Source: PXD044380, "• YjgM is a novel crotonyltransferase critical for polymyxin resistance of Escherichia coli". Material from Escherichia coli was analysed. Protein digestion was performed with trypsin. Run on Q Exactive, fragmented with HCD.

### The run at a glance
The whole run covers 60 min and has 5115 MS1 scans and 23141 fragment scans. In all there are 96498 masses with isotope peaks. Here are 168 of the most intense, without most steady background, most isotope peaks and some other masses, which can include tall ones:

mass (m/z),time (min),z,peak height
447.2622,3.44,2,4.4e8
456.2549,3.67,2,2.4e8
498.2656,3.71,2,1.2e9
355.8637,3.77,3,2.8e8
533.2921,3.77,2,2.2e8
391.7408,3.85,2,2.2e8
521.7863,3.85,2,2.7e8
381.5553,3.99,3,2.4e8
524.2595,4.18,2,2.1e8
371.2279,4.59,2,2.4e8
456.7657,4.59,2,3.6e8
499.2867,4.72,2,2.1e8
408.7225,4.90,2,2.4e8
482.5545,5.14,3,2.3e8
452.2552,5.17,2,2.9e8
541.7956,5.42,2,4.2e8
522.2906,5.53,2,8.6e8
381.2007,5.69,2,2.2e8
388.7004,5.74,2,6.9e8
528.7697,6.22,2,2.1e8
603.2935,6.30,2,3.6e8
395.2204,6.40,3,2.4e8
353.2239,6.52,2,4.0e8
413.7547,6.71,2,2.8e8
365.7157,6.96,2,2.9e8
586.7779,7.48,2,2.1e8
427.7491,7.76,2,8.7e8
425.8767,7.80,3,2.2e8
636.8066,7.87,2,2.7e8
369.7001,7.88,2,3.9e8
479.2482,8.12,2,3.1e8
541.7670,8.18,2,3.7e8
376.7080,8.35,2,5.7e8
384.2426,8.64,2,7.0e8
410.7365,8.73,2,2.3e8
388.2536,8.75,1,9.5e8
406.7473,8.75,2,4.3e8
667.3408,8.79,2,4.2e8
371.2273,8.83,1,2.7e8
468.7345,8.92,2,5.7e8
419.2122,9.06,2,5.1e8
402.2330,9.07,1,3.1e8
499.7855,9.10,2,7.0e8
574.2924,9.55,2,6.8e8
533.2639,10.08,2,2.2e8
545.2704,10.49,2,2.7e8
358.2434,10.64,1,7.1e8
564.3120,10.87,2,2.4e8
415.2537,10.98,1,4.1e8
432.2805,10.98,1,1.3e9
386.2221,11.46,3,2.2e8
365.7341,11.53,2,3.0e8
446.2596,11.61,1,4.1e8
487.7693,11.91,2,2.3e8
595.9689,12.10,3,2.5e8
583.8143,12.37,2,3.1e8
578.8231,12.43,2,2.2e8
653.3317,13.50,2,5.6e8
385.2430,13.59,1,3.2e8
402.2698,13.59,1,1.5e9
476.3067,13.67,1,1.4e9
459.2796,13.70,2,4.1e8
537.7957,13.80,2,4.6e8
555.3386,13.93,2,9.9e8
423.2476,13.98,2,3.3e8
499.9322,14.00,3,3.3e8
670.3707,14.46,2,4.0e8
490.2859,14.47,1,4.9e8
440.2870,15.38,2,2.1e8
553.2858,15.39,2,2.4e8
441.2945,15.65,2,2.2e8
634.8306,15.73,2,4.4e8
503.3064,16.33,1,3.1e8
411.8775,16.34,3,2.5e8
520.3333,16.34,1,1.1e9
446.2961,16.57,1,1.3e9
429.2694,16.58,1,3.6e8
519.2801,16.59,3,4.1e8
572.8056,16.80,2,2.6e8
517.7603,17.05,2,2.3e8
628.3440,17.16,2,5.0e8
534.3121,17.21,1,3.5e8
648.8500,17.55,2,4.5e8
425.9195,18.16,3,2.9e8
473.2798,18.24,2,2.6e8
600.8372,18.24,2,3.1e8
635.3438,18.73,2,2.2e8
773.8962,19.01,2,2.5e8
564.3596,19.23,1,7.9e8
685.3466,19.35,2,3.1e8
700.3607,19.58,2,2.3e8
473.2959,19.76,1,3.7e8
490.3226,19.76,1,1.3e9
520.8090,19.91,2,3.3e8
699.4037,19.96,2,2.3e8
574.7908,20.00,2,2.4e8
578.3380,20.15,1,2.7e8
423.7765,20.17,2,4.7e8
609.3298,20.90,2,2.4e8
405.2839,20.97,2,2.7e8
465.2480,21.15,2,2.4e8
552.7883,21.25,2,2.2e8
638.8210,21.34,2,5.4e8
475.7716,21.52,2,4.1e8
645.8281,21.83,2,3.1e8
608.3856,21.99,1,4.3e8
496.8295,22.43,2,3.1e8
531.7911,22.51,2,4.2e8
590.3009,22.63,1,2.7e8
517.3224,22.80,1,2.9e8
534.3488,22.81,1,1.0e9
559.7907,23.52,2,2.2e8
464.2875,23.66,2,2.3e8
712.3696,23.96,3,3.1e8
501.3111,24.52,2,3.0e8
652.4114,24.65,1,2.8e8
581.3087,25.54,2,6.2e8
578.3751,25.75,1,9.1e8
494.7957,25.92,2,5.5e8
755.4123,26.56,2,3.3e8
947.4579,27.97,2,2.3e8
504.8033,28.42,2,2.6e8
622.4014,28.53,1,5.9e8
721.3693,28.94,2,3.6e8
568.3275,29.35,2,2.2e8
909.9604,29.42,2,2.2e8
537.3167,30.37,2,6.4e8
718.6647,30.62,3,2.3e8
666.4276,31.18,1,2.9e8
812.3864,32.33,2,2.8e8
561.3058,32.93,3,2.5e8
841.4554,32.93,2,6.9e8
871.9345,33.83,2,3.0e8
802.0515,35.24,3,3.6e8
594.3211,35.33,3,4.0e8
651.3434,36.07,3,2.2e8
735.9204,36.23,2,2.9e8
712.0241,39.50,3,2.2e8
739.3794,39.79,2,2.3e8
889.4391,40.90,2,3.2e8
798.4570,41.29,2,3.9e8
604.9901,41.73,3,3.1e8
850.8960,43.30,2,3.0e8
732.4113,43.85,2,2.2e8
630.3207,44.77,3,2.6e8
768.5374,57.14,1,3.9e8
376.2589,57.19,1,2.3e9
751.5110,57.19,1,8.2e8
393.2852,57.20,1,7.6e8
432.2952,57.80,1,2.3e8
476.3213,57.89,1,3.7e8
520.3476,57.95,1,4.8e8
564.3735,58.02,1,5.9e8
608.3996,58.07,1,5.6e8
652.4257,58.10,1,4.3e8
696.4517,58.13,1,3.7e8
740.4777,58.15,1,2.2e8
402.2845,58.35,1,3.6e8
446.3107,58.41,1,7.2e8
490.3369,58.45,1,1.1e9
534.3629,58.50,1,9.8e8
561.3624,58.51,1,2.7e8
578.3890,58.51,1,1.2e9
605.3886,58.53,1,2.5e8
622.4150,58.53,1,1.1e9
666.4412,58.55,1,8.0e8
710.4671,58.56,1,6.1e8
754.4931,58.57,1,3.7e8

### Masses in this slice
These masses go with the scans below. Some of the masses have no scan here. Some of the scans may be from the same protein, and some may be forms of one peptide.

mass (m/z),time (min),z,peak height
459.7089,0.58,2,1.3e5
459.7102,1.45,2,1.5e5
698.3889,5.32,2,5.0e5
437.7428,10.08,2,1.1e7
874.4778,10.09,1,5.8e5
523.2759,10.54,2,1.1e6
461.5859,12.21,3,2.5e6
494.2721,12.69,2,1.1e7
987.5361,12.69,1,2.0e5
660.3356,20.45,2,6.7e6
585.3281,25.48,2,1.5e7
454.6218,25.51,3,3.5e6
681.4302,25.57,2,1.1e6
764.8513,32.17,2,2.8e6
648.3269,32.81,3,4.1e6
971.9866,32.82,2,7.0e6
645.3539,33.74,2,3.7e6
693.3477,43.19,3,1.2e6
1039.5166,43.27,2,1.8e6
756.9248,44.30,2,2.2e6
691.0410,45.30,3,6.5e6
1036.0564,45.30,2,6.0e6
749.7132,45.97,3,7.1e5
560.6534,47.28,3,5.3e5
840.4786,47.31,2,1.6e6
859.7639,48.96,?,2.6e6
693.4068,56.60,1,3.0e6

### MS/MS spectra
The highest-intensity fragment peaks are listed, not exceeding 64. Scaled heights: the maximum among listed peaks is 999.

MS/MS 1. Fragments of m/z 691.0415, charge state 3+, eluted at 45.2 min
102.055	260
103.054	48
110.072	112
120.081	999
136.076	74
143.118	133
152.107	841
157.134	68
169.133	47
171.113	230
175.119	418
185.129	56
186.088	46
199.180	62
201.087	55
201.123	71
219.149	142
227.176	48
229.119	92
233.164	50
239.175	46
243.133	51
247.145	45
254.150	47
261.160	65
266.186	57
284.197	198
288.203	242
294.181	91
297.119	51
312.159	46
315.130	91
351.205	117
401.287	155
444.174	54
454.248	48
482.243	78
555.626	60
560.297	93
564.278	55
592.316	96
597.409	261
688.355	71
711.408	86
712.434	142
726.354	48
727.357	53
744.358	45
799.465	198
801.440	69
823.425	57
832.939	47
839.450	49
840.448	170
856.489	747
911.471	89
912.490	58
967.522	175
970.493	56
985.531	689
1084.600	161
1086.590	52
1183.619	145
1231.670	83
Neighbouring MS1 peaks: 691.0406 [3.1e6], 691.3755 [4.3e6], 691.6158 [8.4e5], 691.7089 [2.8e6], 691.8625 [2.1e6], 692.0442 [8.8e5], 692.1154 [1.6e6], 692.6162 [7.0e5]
Candidates, best first:
1. VALIENAEFVEGSDK(cr)LLR [99%]
From: Methionine--tRNA ligase (metG, Q8X7E7)
Assigned peaks:
- 120.081: Imm-F
- 856.489: y7
- 985.531: y8
- 175.119: y1
- 597.409: y4
- 102.055: Imm-E
- 288.203: y2
- 171.113: b2
- 284.197: b3
- 799.465: y6
- 967.522: y8-H2O
- 840.448: b8
- 1084.600: y9
- 401.287: y3
- 712.434: y5
- 219.149: int. FV-CO
- 143.118: a2
- 229.119: int. VE
- 315.130: int. ENA
- 711.408: b7
- 1231.670: y10
- 201.123: int. VE-CO
- 157.134: int. AL-CO
- 199.180: int. LI-CO
- 266.186: b3-H2O
- 823.425: b8-NH3
- 970.493: b9-NH3
- 185.129: int. AL
- 201.087: int. AE
- 444.174: int. ENAE
- 1086.590: b10
- 297.119: int. ENA-H2O
- 243.133: int. IE
- 227.176: int. LI
- 186.088: int. NA
- 247.145: int. FV

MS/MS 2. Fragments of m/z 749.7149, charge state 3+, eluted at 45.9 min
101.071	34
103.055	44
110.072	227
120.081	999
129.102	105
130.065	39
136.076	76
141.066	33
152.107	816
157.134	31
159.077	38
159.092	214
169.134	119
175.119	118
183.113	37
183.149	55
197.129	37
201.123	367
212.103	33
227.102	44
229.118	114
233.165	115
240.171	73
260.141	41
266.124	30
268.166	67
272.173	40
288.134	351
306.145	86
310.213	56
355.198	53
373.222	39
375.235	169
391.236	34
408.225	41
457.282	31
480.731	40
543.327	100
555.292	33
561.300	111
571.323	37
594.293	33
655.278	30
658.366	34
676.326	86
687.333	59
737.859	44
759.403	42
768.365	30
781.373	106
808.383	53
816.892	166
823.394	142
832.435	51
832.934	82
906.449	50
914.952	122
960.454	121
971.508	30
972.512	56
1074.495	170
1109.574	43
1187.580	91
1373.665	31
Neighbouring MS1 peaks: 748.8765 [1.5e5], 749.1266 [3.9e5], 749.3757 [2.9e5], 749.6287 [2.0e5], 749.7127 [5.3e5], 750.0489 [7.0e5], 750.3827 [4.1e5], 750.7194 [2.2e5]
Candidates, best first:
1. GTFIK(cr)ASTWLNHFDADSLR [99%]
From: Methionine--tRNA ligase (metG, Q8X7E7)
Assigned peaks:
- 120.081: Imm-F
- 201.123: int. SL
- 288.134: b3-H2O
- 110.072: Imm-H
- 159.092: Imm-W
- 1074.495: y9
- 375.235: y3
- 816.892: y14^2
- 823.394: y7
- 914.952: y15^2
- 960.454: y8
- 175.119: y1
- 561.300: y5
- 781.373: y13^2
- 1187.580: y10
- 306.145: b3
- 676.326: y6
- 240.171: int. K(cr)A-CO
- 268.166: int. K(cr)A
- 687.333: y11^2
- 310.213: int. IK(cr)
- 808.383: y14-NH3^2
- 355.198: int. K(cr)AS
- 737.859: y12^2
- 480.731: y8^2
- 159.077: b2
- 183.113: int. SL-H2O
- 594.293: y10^2
- 141.066: b2-H2O
- 1373.665: y11
- 457.282: int. FIK(cr)

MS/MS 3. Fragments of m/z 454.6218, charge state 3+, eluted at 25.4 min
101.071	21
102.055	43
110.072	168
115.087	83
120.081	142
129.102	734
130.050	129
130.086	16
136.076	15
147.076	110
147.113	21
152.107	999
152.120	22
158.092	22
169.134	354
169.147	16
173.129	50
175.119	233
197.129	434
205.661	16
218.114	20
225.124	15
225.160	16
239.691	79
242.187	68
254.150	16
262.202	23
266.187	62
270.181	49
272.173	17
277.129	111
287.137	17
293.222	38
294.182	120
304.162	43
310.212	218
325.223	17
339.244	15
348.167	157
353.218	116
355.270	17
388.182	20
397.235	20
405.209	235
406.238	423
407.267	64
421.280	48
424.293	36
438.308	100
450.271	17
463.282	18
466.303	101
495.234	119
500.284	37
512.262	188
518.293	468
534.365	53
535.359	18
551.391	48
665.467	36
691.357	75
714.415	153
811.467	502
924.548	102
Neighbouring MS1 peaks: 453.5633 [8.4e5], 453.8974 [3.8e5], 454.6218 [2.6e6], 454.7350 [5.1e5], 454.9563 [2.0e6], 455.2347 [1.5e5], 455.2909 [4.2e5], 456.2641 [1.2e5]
Candidates, best first:
1. LKPVLPK(cr)LTER [90%]
From: Methionine--tRNA ligase (metG, Q8X7E7)
Assigned peaks:
- 811.467: y6
- 518.293: y4
- 406.238: y6^2
- 405.209: y3
- 175.119: y1
- 310.212: int. PVL
- 714.415: y5
- 924.548: y7
- 438.308: b4
- 242.187: b2
- 407.267: int. LPK(cr)
- 534.365: b5-NH3
- 551.391: b5
- 421.280: b4-NH3
- 102.055: Imm-E
- 304.162: y2
- 500.284: y4-H2O
- 158.092: y1-NH3
- 397.235: y6-H2O^2
- 388.182: y3-NH3
- 287.137: y2-NH3
- 325.223: int. KPV
- 225.160: b2-NH3

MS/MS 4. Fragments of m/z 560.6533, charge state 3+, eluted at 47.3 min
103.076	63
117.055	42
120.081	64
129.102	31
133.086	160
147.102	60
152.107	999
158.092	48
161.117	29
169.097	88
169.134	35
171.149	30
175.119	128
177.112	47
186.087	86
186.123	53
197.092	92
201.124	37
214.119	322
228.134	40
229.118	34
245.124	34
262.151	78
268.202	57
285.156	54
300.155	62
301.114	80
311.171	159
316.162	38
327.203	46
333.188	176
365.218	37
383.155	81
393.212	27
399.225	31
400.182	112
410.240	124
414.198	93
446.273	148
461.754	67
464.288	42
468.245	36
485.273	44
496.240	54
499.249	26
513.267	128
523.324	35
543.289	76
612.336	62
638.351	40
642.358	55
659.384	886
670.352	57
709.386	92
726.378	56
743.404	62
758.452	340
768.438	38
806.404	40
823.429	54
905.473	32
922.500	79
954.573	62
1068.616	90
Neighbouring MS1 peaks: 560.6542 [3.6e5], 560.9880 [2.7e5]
Candidates, best first:
1. VNADIVNK(cr)VVNLASR [99%]
From: Methionine--tRNA ligase (metG, Q8X7E7)
Assigned peaks:
- 659.384: y6
- 758.452: y7
- 214.119: b2
- 333.188: y3
- 311.171: int. NK(cr)
- 446.273: y4
- 175.119: y1
- 513.267: b5
- 410.240: int. VNK(cr)
- 400.182: b4
- 414.198: int. NADI
- 197.092: b2-NH3
- 1068.616: y9
- 186.087: int. NA
- 383.155: b4-NH3
- 301.114: int. NAD
- 922.500: b8
- 262.151: y2
- 543.289: y5-NH3
- 461.754: b8^2
- 300.155: int. ADI
- 612.336: b6
- 954.573: y8
- 726.378: b7
- 642.358: y6-NH3
- 285.156: b3
- 496.240: b5-NH3
- 186.123: a2
- 158.092: y1-NH3
- 327.203: int. IVN
- 485.273: a5
- 228.134: int. NL
- 316.162: y3-NH3
- 201.124: int. DI-CO
- 523.324: int. IVNK(cr)
- 229.118: int. DI
- 245.124: y2-NH3
- 905.473: b8-NH3
- 399.225: int. ADIV

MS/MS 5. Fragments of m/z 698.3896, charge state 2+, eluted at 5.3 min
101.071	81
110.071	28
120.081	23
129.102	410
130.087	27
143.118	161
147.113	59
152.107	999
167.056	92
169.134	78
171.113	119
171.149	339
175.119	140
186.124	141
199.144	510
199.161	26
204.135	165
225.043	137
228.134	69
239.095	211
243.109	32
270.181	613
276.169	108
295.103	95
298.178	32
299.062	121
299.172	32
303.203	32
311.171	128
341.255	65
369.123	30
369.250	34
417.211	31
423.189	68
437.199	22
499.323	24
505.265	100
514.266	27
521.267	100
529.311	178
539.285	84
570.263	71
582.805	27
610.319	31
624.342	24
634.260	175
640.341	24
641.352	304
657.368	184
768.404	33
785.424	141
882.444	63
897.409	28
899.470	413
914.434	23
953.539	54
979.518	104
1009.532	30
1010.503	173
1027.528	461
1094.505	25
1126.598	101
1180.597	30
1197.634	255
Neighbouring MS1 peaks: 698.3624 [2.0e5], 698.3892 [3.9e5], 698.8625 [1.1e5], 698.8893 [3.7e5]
Candidates, best first:
1. VVAVQNQQGK(cr)TR [99%]
From: Uncharacterized lipoprotein YeaY (yeaY, P0AA91)
Assigned peaks:
- 270.181: b3
- 199.144: b2
- 1027.528: y8
- 899.470: y7
- 171.149: a2
- 1197.634: y10
- 657.368: y5
- 529.311: y4
- 1010.503: y8-NH3
- 143.118: int. VA-CO
- 785.424: y6
- 175.119: y1
- 171.113: int. VA
- 276.169: y2
- 1126.598: y9
- 505.265: y8-H2O^2
- 101.071: Imm-Q
- 228.134: int. VQ
- 341.255: a4
- 882.444: y7-NH3
- 369.250: b4
- 768.404: y6-NH3
- 298.178: int. K(cr)T
- 299.172: int. AVQ
- 243.109: int. QN
- 1180.597: y10-NH3
- 514.266: y8^2
- 640.341: y5-NH3

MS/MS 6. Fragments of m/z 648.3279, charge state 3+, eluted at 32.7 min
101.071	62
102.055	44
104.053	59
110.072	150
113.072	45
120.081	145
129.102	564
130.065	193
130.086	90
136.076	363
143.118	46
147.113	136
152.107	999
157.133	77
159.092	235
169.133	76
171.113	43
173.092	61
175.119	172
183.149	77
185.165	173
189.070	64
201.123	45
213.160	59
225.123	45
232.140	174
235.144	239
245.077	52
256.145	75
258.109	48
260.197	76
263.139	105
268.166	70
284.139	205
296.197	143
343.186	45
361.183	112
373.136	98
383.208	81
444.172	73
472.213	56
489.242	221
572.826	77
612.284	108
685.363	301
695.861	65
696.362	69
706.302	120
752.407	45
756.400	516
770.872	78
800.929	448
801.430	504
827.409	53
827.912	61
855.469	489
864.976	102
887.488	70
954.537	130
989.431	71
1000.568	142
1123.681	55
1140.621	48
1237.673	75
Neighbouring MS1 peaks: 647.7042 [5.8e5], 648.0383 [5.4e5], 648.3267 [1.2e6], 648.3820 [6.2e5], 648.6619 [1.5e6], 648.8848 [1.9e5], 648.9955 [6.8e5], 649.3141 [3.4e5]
Candidates, best first:
1. YVDEQAPWVVAK(cr)QEGR [99%]
From: Methionine--tRNA ligase (metG, Q8X7E7)
Assigned peaks:
- 756.400: y6
- 855.469: y7
- 136.076: Imm-Y
- 685.363: y5
- 235.144: a2
- 159.092: Imm-W
- 489.242: y4
- 232.140: y2
- 175.119: y1
- 954.537: y8
- 706.302: b6
- 361.183: y3
- 263.139: b2
- 373.136: int. DEQ
- 383.208: int. PWV
- 1237.673: y10
- 444.172: int. DEQA
- 989.431: b8
- 101.071: Imm-Q
- 472.213: y4-NH3
- 1140.621: y9
- 343.186: y5^2
- 102.055: Imm-E

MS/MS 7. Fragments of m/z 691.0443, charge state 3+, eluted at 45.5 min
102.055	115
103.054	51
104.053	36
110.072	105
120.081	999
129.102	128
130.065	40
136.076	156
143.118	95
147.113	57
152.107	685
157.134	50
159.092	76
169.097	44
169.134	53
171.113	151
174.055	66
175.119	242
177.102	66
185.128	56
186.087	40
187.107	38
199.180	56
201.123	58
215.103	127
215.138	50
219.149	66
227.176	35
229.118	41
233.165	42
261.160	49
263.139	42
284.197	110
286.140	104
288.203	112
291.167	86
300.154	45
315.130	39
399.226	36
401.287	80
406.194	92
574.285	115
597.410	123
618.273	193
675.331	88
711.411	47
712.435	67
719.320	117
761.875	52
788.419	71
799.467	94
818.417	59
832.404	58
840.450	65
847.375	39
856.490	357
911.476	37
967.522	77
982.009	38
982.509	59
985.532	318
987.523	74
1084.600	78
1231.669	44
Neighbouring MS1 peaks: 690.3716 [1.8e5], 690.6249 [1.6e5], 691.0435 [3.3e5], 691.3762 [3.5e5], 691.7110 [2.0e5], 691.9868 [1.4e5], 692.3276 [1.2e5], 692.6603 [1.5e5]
Same precursor as scan 1 and at about the same time. Shared peaks include that scan's y3, y4, y5, y6, y7, y8, y9 and y10.
Candidates, best first:
1. VALIENAEFVEGSDK(cr)LLR [90%]
From: Methionine--tRNA ligase (metG, Q8X7E7)
Assigned peaks:
- 120.081: Imm-F
- 856.490: y7
- 985.532: y8
- 175.119: y1
- 171.113: b2
- 597.410: y4
- 102.055: Imm-E
- 288.203: y2
- 284.197: b3
- 286.140: int. VEG
- 143.118: a2
- 799.467: y6
- 401.287: y3
- 1084.600: y9
- 967.522: y8-H2O
- 987.523: b9
- 712.435: y5
- 840.450: b8
- 201.123: int. VE-CO
- 185.128: int. AL
- 199.180: int. LI-CO
- 157.134: int. AL-CO
- 711.411: b7
- 1231.669: y10
- 229.118: int. VE
- 186.087: int. NA
- 315.130: int. ENA
- 227.176: int. LI

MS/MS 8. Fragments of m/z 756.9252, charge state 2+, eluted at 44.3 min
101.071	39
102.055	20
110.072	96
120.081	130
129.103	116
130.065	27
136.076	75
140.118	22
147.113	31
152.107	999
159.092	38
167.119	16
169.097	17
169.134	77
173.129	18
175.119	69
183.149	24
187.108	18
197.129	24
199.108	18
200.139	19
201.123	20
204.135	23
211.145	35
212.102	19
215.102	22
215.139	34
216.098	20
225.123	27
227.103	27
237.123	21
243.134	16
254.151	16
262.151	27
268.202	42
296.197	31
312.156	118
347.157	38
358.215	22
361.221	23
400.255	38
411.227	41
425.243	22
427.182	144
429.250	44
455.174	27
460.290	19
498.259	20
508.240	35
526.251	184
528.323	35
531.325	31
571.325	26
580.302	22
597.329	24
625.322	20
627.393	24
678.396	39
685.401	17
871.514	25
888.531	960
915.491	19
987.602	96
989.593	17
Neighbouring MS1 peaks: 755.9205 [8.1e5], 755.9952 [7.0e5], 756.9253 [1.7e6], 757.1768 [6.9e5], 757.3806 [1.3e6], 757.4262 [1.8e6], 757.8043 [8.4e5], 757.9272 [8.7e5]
Candidates, best first:
1. VDDK(cr)VPLFAVVSR [99%]
From: Glycogen synthase (glgA, P0A6V0)
Assigned peaks:
- 888.531: y8
- 526.251: b4
- 427.182: int. DDK(cr)
- 120.081: Imm-F
- 987.602: y9
- 175.119: y1
- 429.250: int. PLFA
- 411.227: int. DK(cr)V
- 678.396: y6
- 508.240: b4-H2O
- 531.325: y5
- 262.151: y2
- 871.514: y8-NH3
- 597.329: a5
- 361.221: y3
- 215.102: b2
- 358.215: int. PLF
- 625.322: b5
- 498.259: a4
- 460.290: y4
- 187.108: a2

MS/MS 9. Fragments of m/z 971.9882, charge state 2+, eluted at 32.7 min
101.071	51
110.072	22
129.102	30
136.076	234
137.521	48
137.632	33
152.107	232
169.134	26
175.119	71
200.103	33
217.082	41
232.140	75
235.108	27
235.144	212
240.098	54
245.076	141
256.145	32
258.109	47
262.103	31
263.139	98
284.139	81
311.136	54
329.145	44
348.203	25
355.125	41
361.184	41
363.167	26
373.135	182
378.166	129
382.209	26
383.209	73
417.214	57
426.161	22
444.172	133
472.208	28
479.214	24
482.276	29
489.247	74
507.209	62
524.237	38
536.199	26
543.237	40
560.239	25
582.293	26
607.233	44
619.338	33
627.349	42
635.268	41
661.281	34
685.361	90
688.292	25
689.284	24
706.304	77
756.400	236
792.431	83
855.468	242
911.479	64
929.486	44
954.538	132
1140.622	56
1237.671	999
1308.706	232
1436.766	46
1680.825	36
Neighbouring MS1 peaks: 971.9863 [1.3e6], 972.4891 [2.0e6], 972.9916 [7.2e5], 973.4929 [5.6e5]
Same neutral mass as scan 6, at another charge and at about the same time. Shared peaks include scan 6's y3, y4, y5, y6, y7, y8, y9 and y10.
Candidates, best first:
1. YVDEQAPWVVAK(cr)QEGR [99%]
From: Methionine--tRNA ligase (metG, Q8X7E7)
Assigned peaks:
- 1237.671: y10
- 855.468: y7
- 756.400: y6
- 136.076: Imm-Y
- 1308.706: y11
- 235.144: a2
- 373.135: int. DEQ
- 245.076: int. DE
- 444.172: int. DEQA
- 954.538: y8
- 378.166: b3
- 263.139: b2
- 685.361: y5
- 284.139: int. PW
- 706.304: b6
- 232.140: y2
- 489.247: y4
- 383.209: int. PWV
- 175.119: y1
- 507.209: b4
- 1140.622: y9
- 240.098: int. EQ-H2O
- 311.136: int. EQA-H2O
- 101.071: Imm-Q
- 258.109: int. EQ
- 1436.766: y12
- 329.145: int. EQA
- 635.268: b5
- 355.125: int. DEQ-H2O
- 217.082: int. DE-CO
- 361.184: y3
- 1680.825: y14
- 619.338: y10^2
- 200.103: int. QA
- 256.145: int. PW-CO
- 482.276: int. PWVV
- 688.292: b6-H2O
- 479.214: a4
- 689.284: b6-NH3

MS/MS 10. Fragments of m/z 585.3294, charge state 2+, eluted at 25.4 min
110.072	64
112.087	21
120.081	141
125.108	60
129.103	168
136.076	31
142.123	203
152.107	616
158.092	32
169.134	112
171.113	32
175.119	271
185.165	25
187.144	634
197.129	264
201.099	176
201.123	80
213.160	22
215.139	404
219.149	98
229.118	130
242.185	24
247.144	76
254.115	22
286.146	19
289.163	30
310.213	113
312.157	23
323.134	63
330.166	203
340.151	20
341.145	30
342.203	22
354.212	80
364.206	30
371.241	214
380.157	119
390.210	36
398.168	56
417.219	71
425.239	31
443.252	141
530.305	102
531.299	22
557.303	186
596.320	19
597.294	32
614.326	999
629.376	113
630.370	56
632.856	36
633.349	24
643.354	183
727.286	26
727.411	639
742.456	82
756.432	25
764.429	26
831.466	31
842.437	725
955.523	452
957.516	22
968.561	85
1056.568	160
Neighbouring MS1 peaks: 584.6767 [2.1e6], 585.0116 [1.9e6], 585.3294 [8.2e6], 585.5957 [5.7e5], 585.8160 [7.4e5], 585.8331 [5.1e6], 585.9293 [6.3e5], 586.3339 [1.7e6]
Candidates, best first:
1. LTLDLGGEK(cr)R [99%]
From: Methionine--tRNA ligase (metG, Q8X7E7)
Assigned peaks:
- 614.326: y5
- 842.437: y7
- 727.411: y6
- 187.144: a2
- 955.523: y8
- 215.139: b2
- 175.119: y1
- 197.129: b2-H2O
- 371.241: y2
- 330.166: int. TLD
- 557.303: y4
- 1056.568: y9
- 443.252: b4
- 229.118: int. LD
- 310.213: b3-H2O
- 354.212: y2-NH3
- 201.123: int. LD-CO
- 171.113: int. LG
- 597.294: y5-NH3
- 158.092: y1-NH3
- 425.239: b4-H2O
- 364.206: y6^2
- 312.157: int. TLD-H2O
- 342.203: int. LDL
- 112.087: Imm-R-NH3
- 596.320: y5-H2O

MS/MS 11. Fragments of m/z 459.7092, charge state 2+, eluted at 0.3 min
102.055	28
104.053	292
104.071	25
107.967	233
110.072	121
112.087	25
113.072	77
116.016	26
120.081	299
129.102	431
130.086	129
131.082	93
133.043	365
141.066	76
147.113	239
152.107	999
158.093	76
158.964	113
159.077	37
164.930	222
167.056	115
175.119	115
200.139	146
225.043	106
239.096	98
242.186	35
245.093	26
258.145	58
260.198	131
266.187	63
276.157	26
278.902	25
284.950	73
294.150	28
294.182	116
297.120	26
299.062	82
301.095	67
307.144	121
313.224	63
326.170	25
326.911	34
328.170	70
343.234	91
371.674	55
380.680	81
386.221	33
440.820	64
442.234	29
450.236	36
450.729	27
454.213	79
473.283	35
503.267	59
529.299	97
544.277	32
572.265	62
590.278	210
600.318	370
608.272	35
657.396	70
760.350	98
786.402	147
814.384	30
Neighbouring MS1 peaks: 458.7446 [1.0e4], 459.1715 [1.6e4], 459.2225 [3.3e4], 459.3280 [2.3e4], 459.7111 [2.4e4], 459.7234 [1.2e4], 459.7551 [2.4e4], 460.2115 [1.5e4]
Candidates, best first:
1. GTC(cam)PK(cr)C(cam)K [90%]
From: Methionine--tRNA ligase (metG, Q8X7E7)
Assigned peaks:
- 129.102: y1-H2O
- 600.318: y4
- 133.043: Imm-C(cam)
- 147.113: y1
- 130.086: y1-NH3
- 307.144: y2
- 760.350: y5
- 131.082: a2
- 380.680: y5^2
- 141.066: b2-H2O
- 301.095: b3-H2O
- 503.267: y3
- 159.077: b2

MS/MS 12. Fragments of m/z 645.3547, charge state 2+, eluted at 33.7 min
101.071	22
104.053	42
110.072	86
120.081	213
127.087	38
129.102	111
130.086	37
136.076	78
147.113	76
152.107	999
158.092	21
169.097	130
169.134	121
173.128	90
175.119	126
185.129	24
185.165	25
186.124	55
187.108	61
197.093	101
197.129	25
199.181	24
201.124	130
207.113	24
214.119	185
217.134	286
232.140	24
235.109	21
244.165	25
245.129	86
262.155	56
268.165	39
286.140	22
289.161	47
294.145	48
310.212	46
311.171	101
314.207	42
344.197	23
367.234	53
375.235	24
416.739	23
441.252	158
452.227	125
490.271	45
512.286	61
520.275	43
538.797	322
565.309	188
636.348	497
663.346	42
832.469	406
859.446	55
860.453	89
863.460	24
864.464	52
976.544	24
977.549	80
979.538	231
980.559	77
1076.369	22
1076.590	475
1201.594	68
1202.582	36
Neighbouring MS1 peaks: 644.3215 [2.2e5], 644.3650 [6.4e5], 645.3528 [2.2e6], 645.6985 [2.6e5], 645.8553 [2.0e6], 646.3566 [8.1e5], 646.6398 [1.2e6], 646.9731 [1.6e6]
Candidates, best first:
1. VNPFK(cr)ALYNR [99%]
From: Methionine--tRNA ligase (metG, Q8X7E7)
Assigned peaks:
- 636.348: y5
- 1076.590: y8
- 832.469: y6
- 538.797: y8^2
- 217.134: int. PF-CO
- 979.538: y7
- 120.081: Imm-F
- 565.309: y4
- 214.119: b2
- 441.252: int. PFK(cr)
- 175.119: y1
- 452.227: y3
- 197.093: b2-NH3
- 311.171: b3
- 245.129: int. PF
- 136.076: Imm-Y
- 512.286: int. PFK(cr)A
- 186.124: a2
- 294.145: b3-NH3
- 289.161: y2
- 490.271: y7^2
- 268.165: int. K(cr)A
- 185.129: int. AL
- 344.197: int. FK(cr)
- 416.739: y6^2
- 158.092: y1-NH3

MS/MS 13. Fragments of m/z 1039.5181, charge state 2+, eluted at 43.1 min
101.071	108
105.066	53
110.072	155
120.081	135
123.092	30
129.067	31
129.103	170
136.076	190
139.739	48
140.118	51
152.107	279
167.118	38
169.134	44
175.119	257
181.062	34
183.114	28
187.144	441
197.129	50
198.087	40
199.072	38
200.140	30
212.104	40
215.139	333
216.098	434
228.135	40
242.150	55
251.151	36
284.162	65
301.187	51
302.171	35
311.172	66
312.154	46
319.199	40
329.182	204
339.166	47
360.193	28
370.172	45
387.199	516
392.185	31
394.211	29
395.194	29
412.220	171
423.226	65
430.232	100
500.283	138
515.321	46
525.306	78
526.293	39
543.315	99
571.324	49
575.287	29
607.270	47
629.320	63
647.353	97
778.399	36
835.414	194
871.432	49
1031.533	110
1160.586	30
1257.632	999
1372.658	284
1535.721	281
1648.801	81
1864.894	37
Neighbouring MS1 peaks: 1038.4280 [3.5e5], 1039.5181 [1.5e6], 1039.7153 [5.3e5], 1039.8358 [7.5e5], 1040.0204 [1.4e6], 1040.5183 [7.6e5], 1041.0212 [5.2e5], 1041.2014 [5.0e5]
Candidates, best first:
1. TISQLYDPEK(cr)GMFLPDR [99%]
From: Methionine--tRNA ligase (metG, Q8X7E7)
Assigned peaks:
- 1257.632: y10
- 387.199: y3
- 187.144: a2
- 216.098: int. SQ
- 215.139: b2
- 1372.658: y11
- 1535.721: y12
- 175.119: y1
- 329.182: int. ISQ
- 835.414: y7
- 136.076: Imm-Y
- 412.220: b4-H2O
- 500.283: y4
- 120.081: Imm-F
- 1031.533: y8
- 101.071: Imm-Q
- 430.232: b4
- 543.315: b5
- 647.353: y5
- 1648.801: y13
- 525.306: b5-H2O
- 311.172: int. ISQ-H2O
- 423.226: int. PEK(cr)
- 284.162: b3-H2O
- 629.320: y10^2
- 242.150: int. QL
- 197.129: b2-H2O
- 515.321: a5
- 370.172: y3-NH3
- 198.087: int. SQ-H2O
- 526.293: b5-NH3
- 778.399: y6
- 302.171: b3
- 392.185: int. LYD
- 1160.586: y9

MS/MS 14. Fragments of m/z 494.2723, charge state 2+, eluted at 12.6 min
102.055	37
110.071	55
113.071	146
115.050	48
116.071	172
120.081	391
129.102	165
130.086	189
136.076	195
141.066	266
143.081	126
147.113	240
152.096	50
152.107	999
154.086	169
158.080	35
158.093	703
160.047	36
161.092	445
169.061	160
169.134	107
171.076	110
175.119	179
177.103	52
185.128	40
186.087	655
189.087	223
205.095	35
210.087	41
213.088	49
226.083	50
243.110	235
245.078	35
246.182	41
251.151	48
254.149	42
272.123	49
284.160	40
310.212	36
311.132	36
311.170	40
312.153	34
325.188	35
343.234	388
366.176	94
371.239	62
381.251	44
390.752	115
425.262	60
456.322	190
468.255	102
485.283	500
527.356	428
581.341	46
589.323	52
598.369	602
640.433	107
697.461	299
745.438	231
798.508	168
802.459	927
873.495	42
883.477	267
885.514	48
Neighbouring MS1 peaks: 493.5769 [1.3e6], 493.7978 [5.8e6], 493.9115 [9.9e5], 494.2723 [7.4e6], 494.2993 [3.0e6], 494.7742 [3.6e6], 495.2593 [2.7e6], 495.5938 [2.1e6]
Candidates, best first:
1. NAGFINK(cr)R [99%]
From: Methionine--tRNA ligase (metG, Q8X7E7)
Assigned peaks:
- 802.459: y6
- 158.093: a2
- 186.087: b2
- 598.369: y4
- 485.283: y3
- 120.081: Imm-F
- 243.110: b3
- 745.438: y5
- 175.119: y1
- 169.061: b2-NH3
- 468.255: y3-NH3
- 371.239: y2
- 226.083: b3-NH3
- 581.341: y4-NH3
- 873.495: y7
- 311.170: int. NK(cr)

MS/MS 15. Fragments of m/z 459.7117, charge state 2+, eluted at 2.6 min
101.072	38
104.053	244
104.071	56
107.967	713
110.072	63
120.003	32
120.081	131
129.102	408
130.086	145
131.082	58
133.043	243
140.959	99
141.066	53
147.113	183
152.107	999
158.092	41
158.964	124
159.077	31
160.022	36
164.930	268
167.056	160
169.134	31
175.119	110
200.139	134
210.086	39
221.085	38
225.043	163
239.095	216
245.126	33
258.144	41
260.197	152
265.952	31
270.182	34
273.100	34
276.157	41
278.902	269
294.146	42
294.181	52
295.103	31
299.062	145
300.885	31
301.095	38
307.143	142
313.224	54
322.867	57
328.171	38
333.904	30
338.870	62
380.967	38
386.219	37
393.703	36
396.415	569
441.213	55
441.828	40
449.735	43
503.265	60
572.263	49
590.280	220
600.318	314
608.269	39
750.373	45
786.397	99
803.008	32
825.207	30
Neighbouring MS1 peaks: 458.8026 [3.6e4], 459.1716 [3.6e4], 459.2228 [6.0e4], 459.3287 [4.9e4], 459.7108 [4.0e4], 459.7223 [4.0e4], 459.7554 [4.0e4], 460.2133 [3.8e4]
Same precursor as scan 11, but 2 min later. The peaks in common include scan 11's b2, y1, y2, y3 and y4.
Candidates, best first:
1. GTC(cam)PK(cr)C(cam)K [90%]
From: Methionine--tRNA ligase (metG, Q8X7E7)
Assigned peaks:
- 129.102: y1-H2O
- 600.318: y4
- 133.043: Imm-C(cam)
- 147.113: y1
- 130.086: y1-NH3
- 307.143: y2
- 503.265: y3
- 131.082: a2
- 141.066: b2-H2O
- 301.095: b3-H2O
- 159.077: b2

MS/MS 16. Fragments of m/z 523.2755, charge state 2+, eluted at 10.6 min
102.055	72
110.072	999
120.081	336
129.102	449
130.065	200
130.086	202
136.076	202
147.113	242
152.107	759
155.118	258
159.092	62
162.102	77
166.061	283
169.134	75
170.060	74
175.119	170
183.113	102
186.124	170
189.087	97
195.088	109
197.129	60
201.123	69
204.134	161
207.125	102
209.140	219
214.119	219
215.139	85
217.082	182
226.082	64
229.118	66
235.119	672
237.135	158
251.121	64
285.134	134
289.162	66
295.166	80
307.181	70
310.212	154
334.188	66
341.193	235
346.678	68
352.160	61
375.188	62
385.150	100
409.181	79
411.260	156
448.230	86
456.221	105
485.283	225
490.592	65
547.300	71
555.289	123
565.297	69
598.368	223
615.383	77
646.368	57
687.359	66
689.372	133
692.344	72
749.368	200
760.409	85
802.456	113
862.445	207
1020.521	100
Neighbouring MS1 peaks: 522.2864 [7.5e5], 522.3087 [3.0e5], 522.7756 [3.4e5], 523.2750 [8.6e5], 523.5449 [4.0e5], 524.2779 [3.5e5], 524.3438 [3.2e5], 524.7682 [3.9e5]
Candidates, best first:
1. ENGFIK(cr)NR [90%]
From: Methionine--tRNA ligase (metG, Q8X7E7)
Assigned peaks:
- 120.081: Imm-F
- 485.283: y3
- 598.368: y4
- 175.119: y1
- 802.456: y6
- 102.055: a1
- 289.162: y2
- 226.082: b2-H2O

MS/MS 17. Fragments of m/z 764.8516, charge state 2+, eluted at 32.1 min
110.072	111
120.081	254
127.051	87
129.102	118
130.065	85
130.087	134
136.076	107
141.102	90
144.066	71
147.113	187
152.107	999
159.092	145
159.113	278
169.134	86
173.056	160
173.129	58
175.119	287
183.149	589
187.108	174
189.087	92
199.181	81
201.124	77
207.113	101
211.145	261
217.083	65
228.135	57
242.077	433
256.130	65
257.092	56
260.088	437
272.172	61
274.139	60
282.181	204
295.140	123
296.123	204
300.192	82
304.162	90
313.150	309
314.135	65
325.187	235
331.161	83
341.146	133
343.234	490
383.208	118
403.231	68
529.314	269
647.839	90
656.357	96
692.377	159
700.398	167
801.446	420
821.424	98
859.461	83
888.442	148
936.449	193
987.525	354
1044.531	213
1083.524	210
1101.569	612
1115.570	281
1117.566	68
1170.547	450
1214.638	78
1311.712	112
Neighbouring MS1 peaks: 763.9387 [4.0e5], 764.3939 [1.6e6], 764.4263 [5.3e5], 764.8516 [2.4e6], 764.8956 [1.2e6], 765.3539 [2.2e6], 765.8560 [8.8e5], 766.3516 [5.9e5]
Candidates, best first:
1. GDSVSFDEYWK(cr)K [99%]
From: Methionine--tRNA ligase (metG, Q8X7E7)
Assigned peaks:
- 343.234: y2
- 1170.547: y8
- 260.088: b3
- 242.077: b3-H2O
- 529.314: y3
- 120.081: Imm-F
- 1083.524: y7
- 936.449: y6
- 147.113: y1
- 173.056: b2
- 692.377: y4
- 159.092: Imm-W
- 130.087: y1-NH3
- 341.146: b4-H2O
- 129.102: y1-H2O
- 136.076: Imm-Y
- 821.424: y5
- 256.130: int. SVS-H2O
- 274.139: int. SVS

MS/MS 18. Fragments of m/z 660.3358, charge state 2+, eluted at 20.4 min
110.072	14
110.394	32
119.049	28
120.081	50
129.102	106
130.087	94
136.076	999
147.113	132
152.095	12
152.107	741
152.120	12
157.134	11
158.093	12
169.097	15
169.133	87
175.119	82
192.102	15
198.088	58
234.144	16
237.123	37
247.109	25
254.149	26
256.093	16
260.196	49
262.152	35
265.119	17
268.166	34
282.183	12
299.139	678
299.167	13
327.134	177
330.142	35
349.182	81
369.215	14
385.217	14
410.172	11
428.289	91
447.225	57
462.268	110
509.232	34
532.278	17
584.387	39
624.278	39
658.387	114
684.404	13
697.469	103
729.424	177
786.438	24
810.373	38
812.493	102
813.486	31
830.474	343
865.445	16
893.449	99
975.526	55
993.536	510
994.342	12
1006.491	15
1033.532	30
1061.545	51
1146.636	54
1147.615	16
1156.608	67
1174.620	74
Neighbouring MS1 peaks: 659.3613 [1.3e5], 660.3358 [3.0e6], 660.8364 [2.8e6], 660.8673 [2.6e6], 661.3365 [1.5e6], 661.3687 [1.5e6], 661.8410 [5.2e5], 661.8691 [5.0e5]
Candidates, best first:
1. YYYTAK(cr)LSSR [99%]
From: Methionine--tRNA ligase (metG, Q8X7E7)
Assigned peaks:
- 136.076: Imm-Y
- 299.139: a2
- 993.536: y8
- 830.474: y7
- 327.134: b2
- 729.424: y6
- 658.387: y5
- 462.268: y4
- 175.119: y1
- 349.182: y3
- 1156.608: y9
- 975.526: y8-H2O
- 237.123: int. YT-CO
- 262.152: y2
- 268.166: int. AK(cr)
- 247.109: int. YT-H2O
- 265.119: int. YT
- 532.278: int. YTAK(cr)
- 369.215: int. TAK(cr)
- 158.093: y1-NH3

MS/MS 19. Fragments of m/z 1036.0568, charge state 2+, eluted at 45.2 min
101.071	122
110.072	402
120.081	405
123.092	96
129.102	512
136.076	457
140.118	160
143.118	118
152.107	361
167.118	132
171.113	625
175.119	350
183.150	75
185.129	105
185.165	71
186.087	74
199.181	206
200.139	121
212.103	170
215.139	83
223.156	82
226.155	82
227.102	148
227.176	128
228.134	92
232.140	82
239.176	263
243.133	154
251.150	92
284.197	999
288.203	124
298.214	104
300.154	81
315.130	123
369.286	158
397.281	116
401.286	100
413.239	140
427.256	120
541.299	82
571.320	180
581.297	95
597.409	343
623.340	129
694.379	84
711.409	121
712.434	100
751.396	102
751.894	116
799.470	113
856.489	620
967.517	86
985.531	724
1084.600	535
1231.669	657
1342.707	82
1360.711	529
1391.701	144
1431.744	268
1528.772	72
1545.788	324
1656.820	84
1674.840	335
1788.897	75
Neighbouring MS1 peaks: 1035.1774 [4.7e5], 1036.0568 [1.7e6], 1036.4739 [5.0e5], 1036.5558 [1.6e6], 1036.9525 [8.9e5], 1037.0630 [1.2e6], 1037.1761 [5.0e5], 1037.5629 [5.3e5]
The same neutral mass as scan 1, at another charge and at about the same time. The peaks in common include that scan's y3, y4, y5, y6, y7, y8, y9 and y10.
Candidates, best first:
1. VALIENAEFVEGSDK(cr)LLR [99%]
From: Methionine--tRNA ligase (metG, Q8X7E7)
Assigned peaks:
- 284.197: b3
- 985.531: y8
- 1231.669: y10
- 171.113: b2
- 856.489: y7
- 1084.600: y9
- 1360.711: y11
- 120.081: Imm-F
- 175.119: y1
- 597.409: y4
- 1674.840: y14
- 1545.788: y13
- 1431.744: y12
- 199.181: int. LI-CO
- 369.286: a4
- 243.133: int. IE
- 623.340: b6-NH3
- 227.176: int. LI
- 288.203: y2
- 315.130: int. ENA
- 711.409: b7
- 427.256: int. ALIE
- 143.118: a2
- 397.281: b4
- 799.470: y6
- 185.129: int. AL
- 298.214: int. ALI
- 401.286: y3
- 712.434: y5
- 967.517: y8-H2O
- 694.379: b7-NH3
- 1656.820: y14-H2O
- 215.139: int. IE-CO
- 1342.707: y11-H2O
- 186.087: int. NA
- 1528.772: y13-NH3

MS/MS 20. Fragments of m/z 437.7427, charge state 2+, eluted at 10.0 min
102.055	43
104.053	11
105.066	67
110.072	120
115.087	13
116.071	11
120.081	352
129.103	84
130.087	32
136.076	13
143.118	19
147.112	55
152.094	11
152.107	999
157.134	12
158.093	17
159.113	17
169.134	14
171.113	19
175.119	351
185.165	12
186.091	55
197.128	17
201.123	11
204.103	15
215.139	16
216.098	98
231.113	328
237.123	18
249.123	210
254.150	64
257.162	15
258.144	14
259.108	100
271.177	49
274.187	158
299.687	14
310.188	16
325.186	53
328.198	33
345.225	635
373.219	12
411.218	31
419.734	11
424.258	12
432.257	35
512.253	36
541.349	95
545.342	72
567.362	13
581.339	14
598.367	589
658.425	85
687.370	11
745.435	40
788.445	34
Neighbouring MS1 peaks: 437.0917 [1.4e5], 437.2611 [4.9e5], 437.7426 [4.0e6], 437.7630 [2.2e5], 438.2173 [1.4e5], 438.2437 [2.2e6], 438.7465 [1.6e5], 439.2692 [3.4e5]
Candidates, best first:
1. EFGK(cr)AVR [98%]
From: Methionine--tRNA ligase (metG, Q8X7E7)
Assigned peaks:
- 345.225: y3
- 598.367: y5
- 120.081: Imm-F
- 175.119: y1
- 249.123: a2
- 274.187: y2
- 259.108: b2-H2O
- 541.349: y4
- 254.150: int. GK(cr)
- 325.186: int. GK(cr)A
- 271.177: y4^2
- 102.055: a1
- 745.435: y6
- 512.253: b4-H2O
- 328.198: y3-NH3
- 143.118: int. AV-CO
- 171.113: int. AV
- 158.093: y1-NH3
- 257.162: y2-NH3
- 581.339: y5-NH3
- 299.687: y5^2
- 424.258: int. GK(cr)AV
- 373.219: y6^2

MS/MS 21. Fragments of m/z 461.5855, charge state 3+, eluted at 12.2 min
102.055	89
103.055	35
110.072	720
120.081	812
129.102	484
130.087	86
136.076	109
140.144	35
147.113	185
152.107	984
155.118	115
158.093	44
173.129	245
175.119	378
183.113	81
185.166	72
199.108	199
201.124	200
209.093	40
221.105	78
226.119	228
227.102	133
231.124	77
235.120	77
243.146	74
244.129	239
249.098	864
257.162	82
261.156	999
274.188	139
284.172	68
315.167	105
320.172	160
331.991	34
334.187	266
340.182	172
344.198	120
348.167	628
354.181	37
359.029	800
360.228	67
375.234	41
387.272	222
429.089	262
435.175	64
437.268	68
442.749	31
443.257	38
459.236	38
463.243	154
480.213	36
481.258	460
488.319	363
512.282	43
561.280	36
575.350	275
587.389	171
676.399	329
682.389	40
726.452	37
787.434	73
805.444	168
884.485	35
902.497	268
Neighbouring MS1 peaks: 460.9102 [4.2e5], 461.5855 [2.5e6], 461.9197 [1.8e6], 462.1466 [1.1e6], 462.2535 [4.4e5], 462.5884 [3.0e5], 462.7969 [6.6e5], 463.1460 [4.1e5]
Candidates, best first:
1. FK(cr)HPETSTLVR [99%]
From: Esterase FrsA (frsA, Q8X7N7)
Assigned peaks:
- 120.081: Imm-F
- 110.072: Imm-H
- 481.258: b3
- 175.119: y1
- 488.319: y4
- 676.399: y6
- 575.350: y5
- 902.497: y8
- 387.272: y3
- 805.444: y7
- 463.243: b3-H2O
- 274.188: y2
- 344.198: b2
- 102.055: Imm-E
- 257.162: y2-NH3
- 787.434: y7-H2O
- 158.093: y1-NH3
- 354.181: b5^2
- 561.280: b4-NH3
- 884.485: y8-H2O
- 442.749: y8-H2O^2

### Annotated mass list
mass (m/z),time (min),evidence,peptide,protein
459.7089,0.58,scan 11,GTC(cam)PK(cr)C(cam)K,metG
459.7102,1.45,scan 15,GTC(cam)PK(cr)C(cam)K,metG
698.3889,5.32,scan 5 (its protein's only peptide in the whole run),VVAVQNQQGK(cr)TR,yeaY (rests on one peptide)
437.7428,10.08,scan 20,EFGK(cr)AVR,metG
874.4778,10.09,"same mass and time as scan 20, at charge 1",EFGK(cr)AVR,metG
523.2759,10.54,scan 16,ENGFIK(cr)NR,metG
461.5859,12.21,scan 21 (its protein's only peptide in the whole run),FK(cr)HPETSTLVR,frsA (rests on one peptide)
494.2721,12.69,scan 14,NAGFINK(cr)R,metG
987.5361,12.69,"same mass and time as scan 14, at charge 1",NAGFINK(cr)R,metG
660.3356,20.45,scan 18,YYYTAK(cr)LSSR,metG
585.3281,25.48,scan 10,LTLDLGGEK(cr)R,metG
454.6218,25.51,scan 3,LKPVLPK(cr)LTER,metG
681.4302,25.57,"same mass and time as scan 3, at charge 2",LKPVLPK(cr)LTER,metG
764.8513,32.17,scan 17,GDSVSFDEYWK(cr)K,metG
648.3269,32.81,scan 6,YVDEQAPWVVAK(cr)QEGR,metG
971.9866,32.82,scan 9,YVDEQAPWVVAK(cr)QEGR,metG
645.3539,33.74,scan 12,VNPFK(cr)ALYNR,metG
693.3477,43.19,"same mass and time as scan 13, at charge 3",TISQLYDPEK(cr)GMFLPDR,metG
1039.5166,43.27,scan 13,TISQLYDPEK(cr)GMFLPDR,metG
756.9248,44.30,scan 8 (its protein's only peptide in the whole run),VDDK(cr)VPLFAVVSR,glgA (rests on one peptide)
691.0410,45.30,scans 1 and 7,VALIENAEFVEGSDK(cr)LLR,metG
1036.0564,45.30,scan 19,VALIENAEFVEGSDK(cr)LLR,metG
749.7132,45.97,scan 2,GTFIK(cr)ASTWLNHFDADSLR,metG
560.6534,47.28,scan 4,VNADIVNK(cr)VVNLASR,metG
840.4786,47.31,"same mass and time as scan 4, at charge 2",VNADIVNK(cr)VVNLASR,metG
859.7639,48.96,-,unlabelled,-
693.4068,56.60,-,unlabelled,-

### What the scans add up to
- Scans 1, 2, 3, 4, 6, 7, 9, 10, 11, 12, 13, 14, 15, 16, 17, 18, 19 and 20: 14 peptides of Methionine--tRNA ligase (metG, Q8X7E7). These scans cover residues 116-140, 144-150, 273-284, 339-367, 382-404, 437-443, 455-470, 492-502, 525-534 and 583-610 of its 677 residues.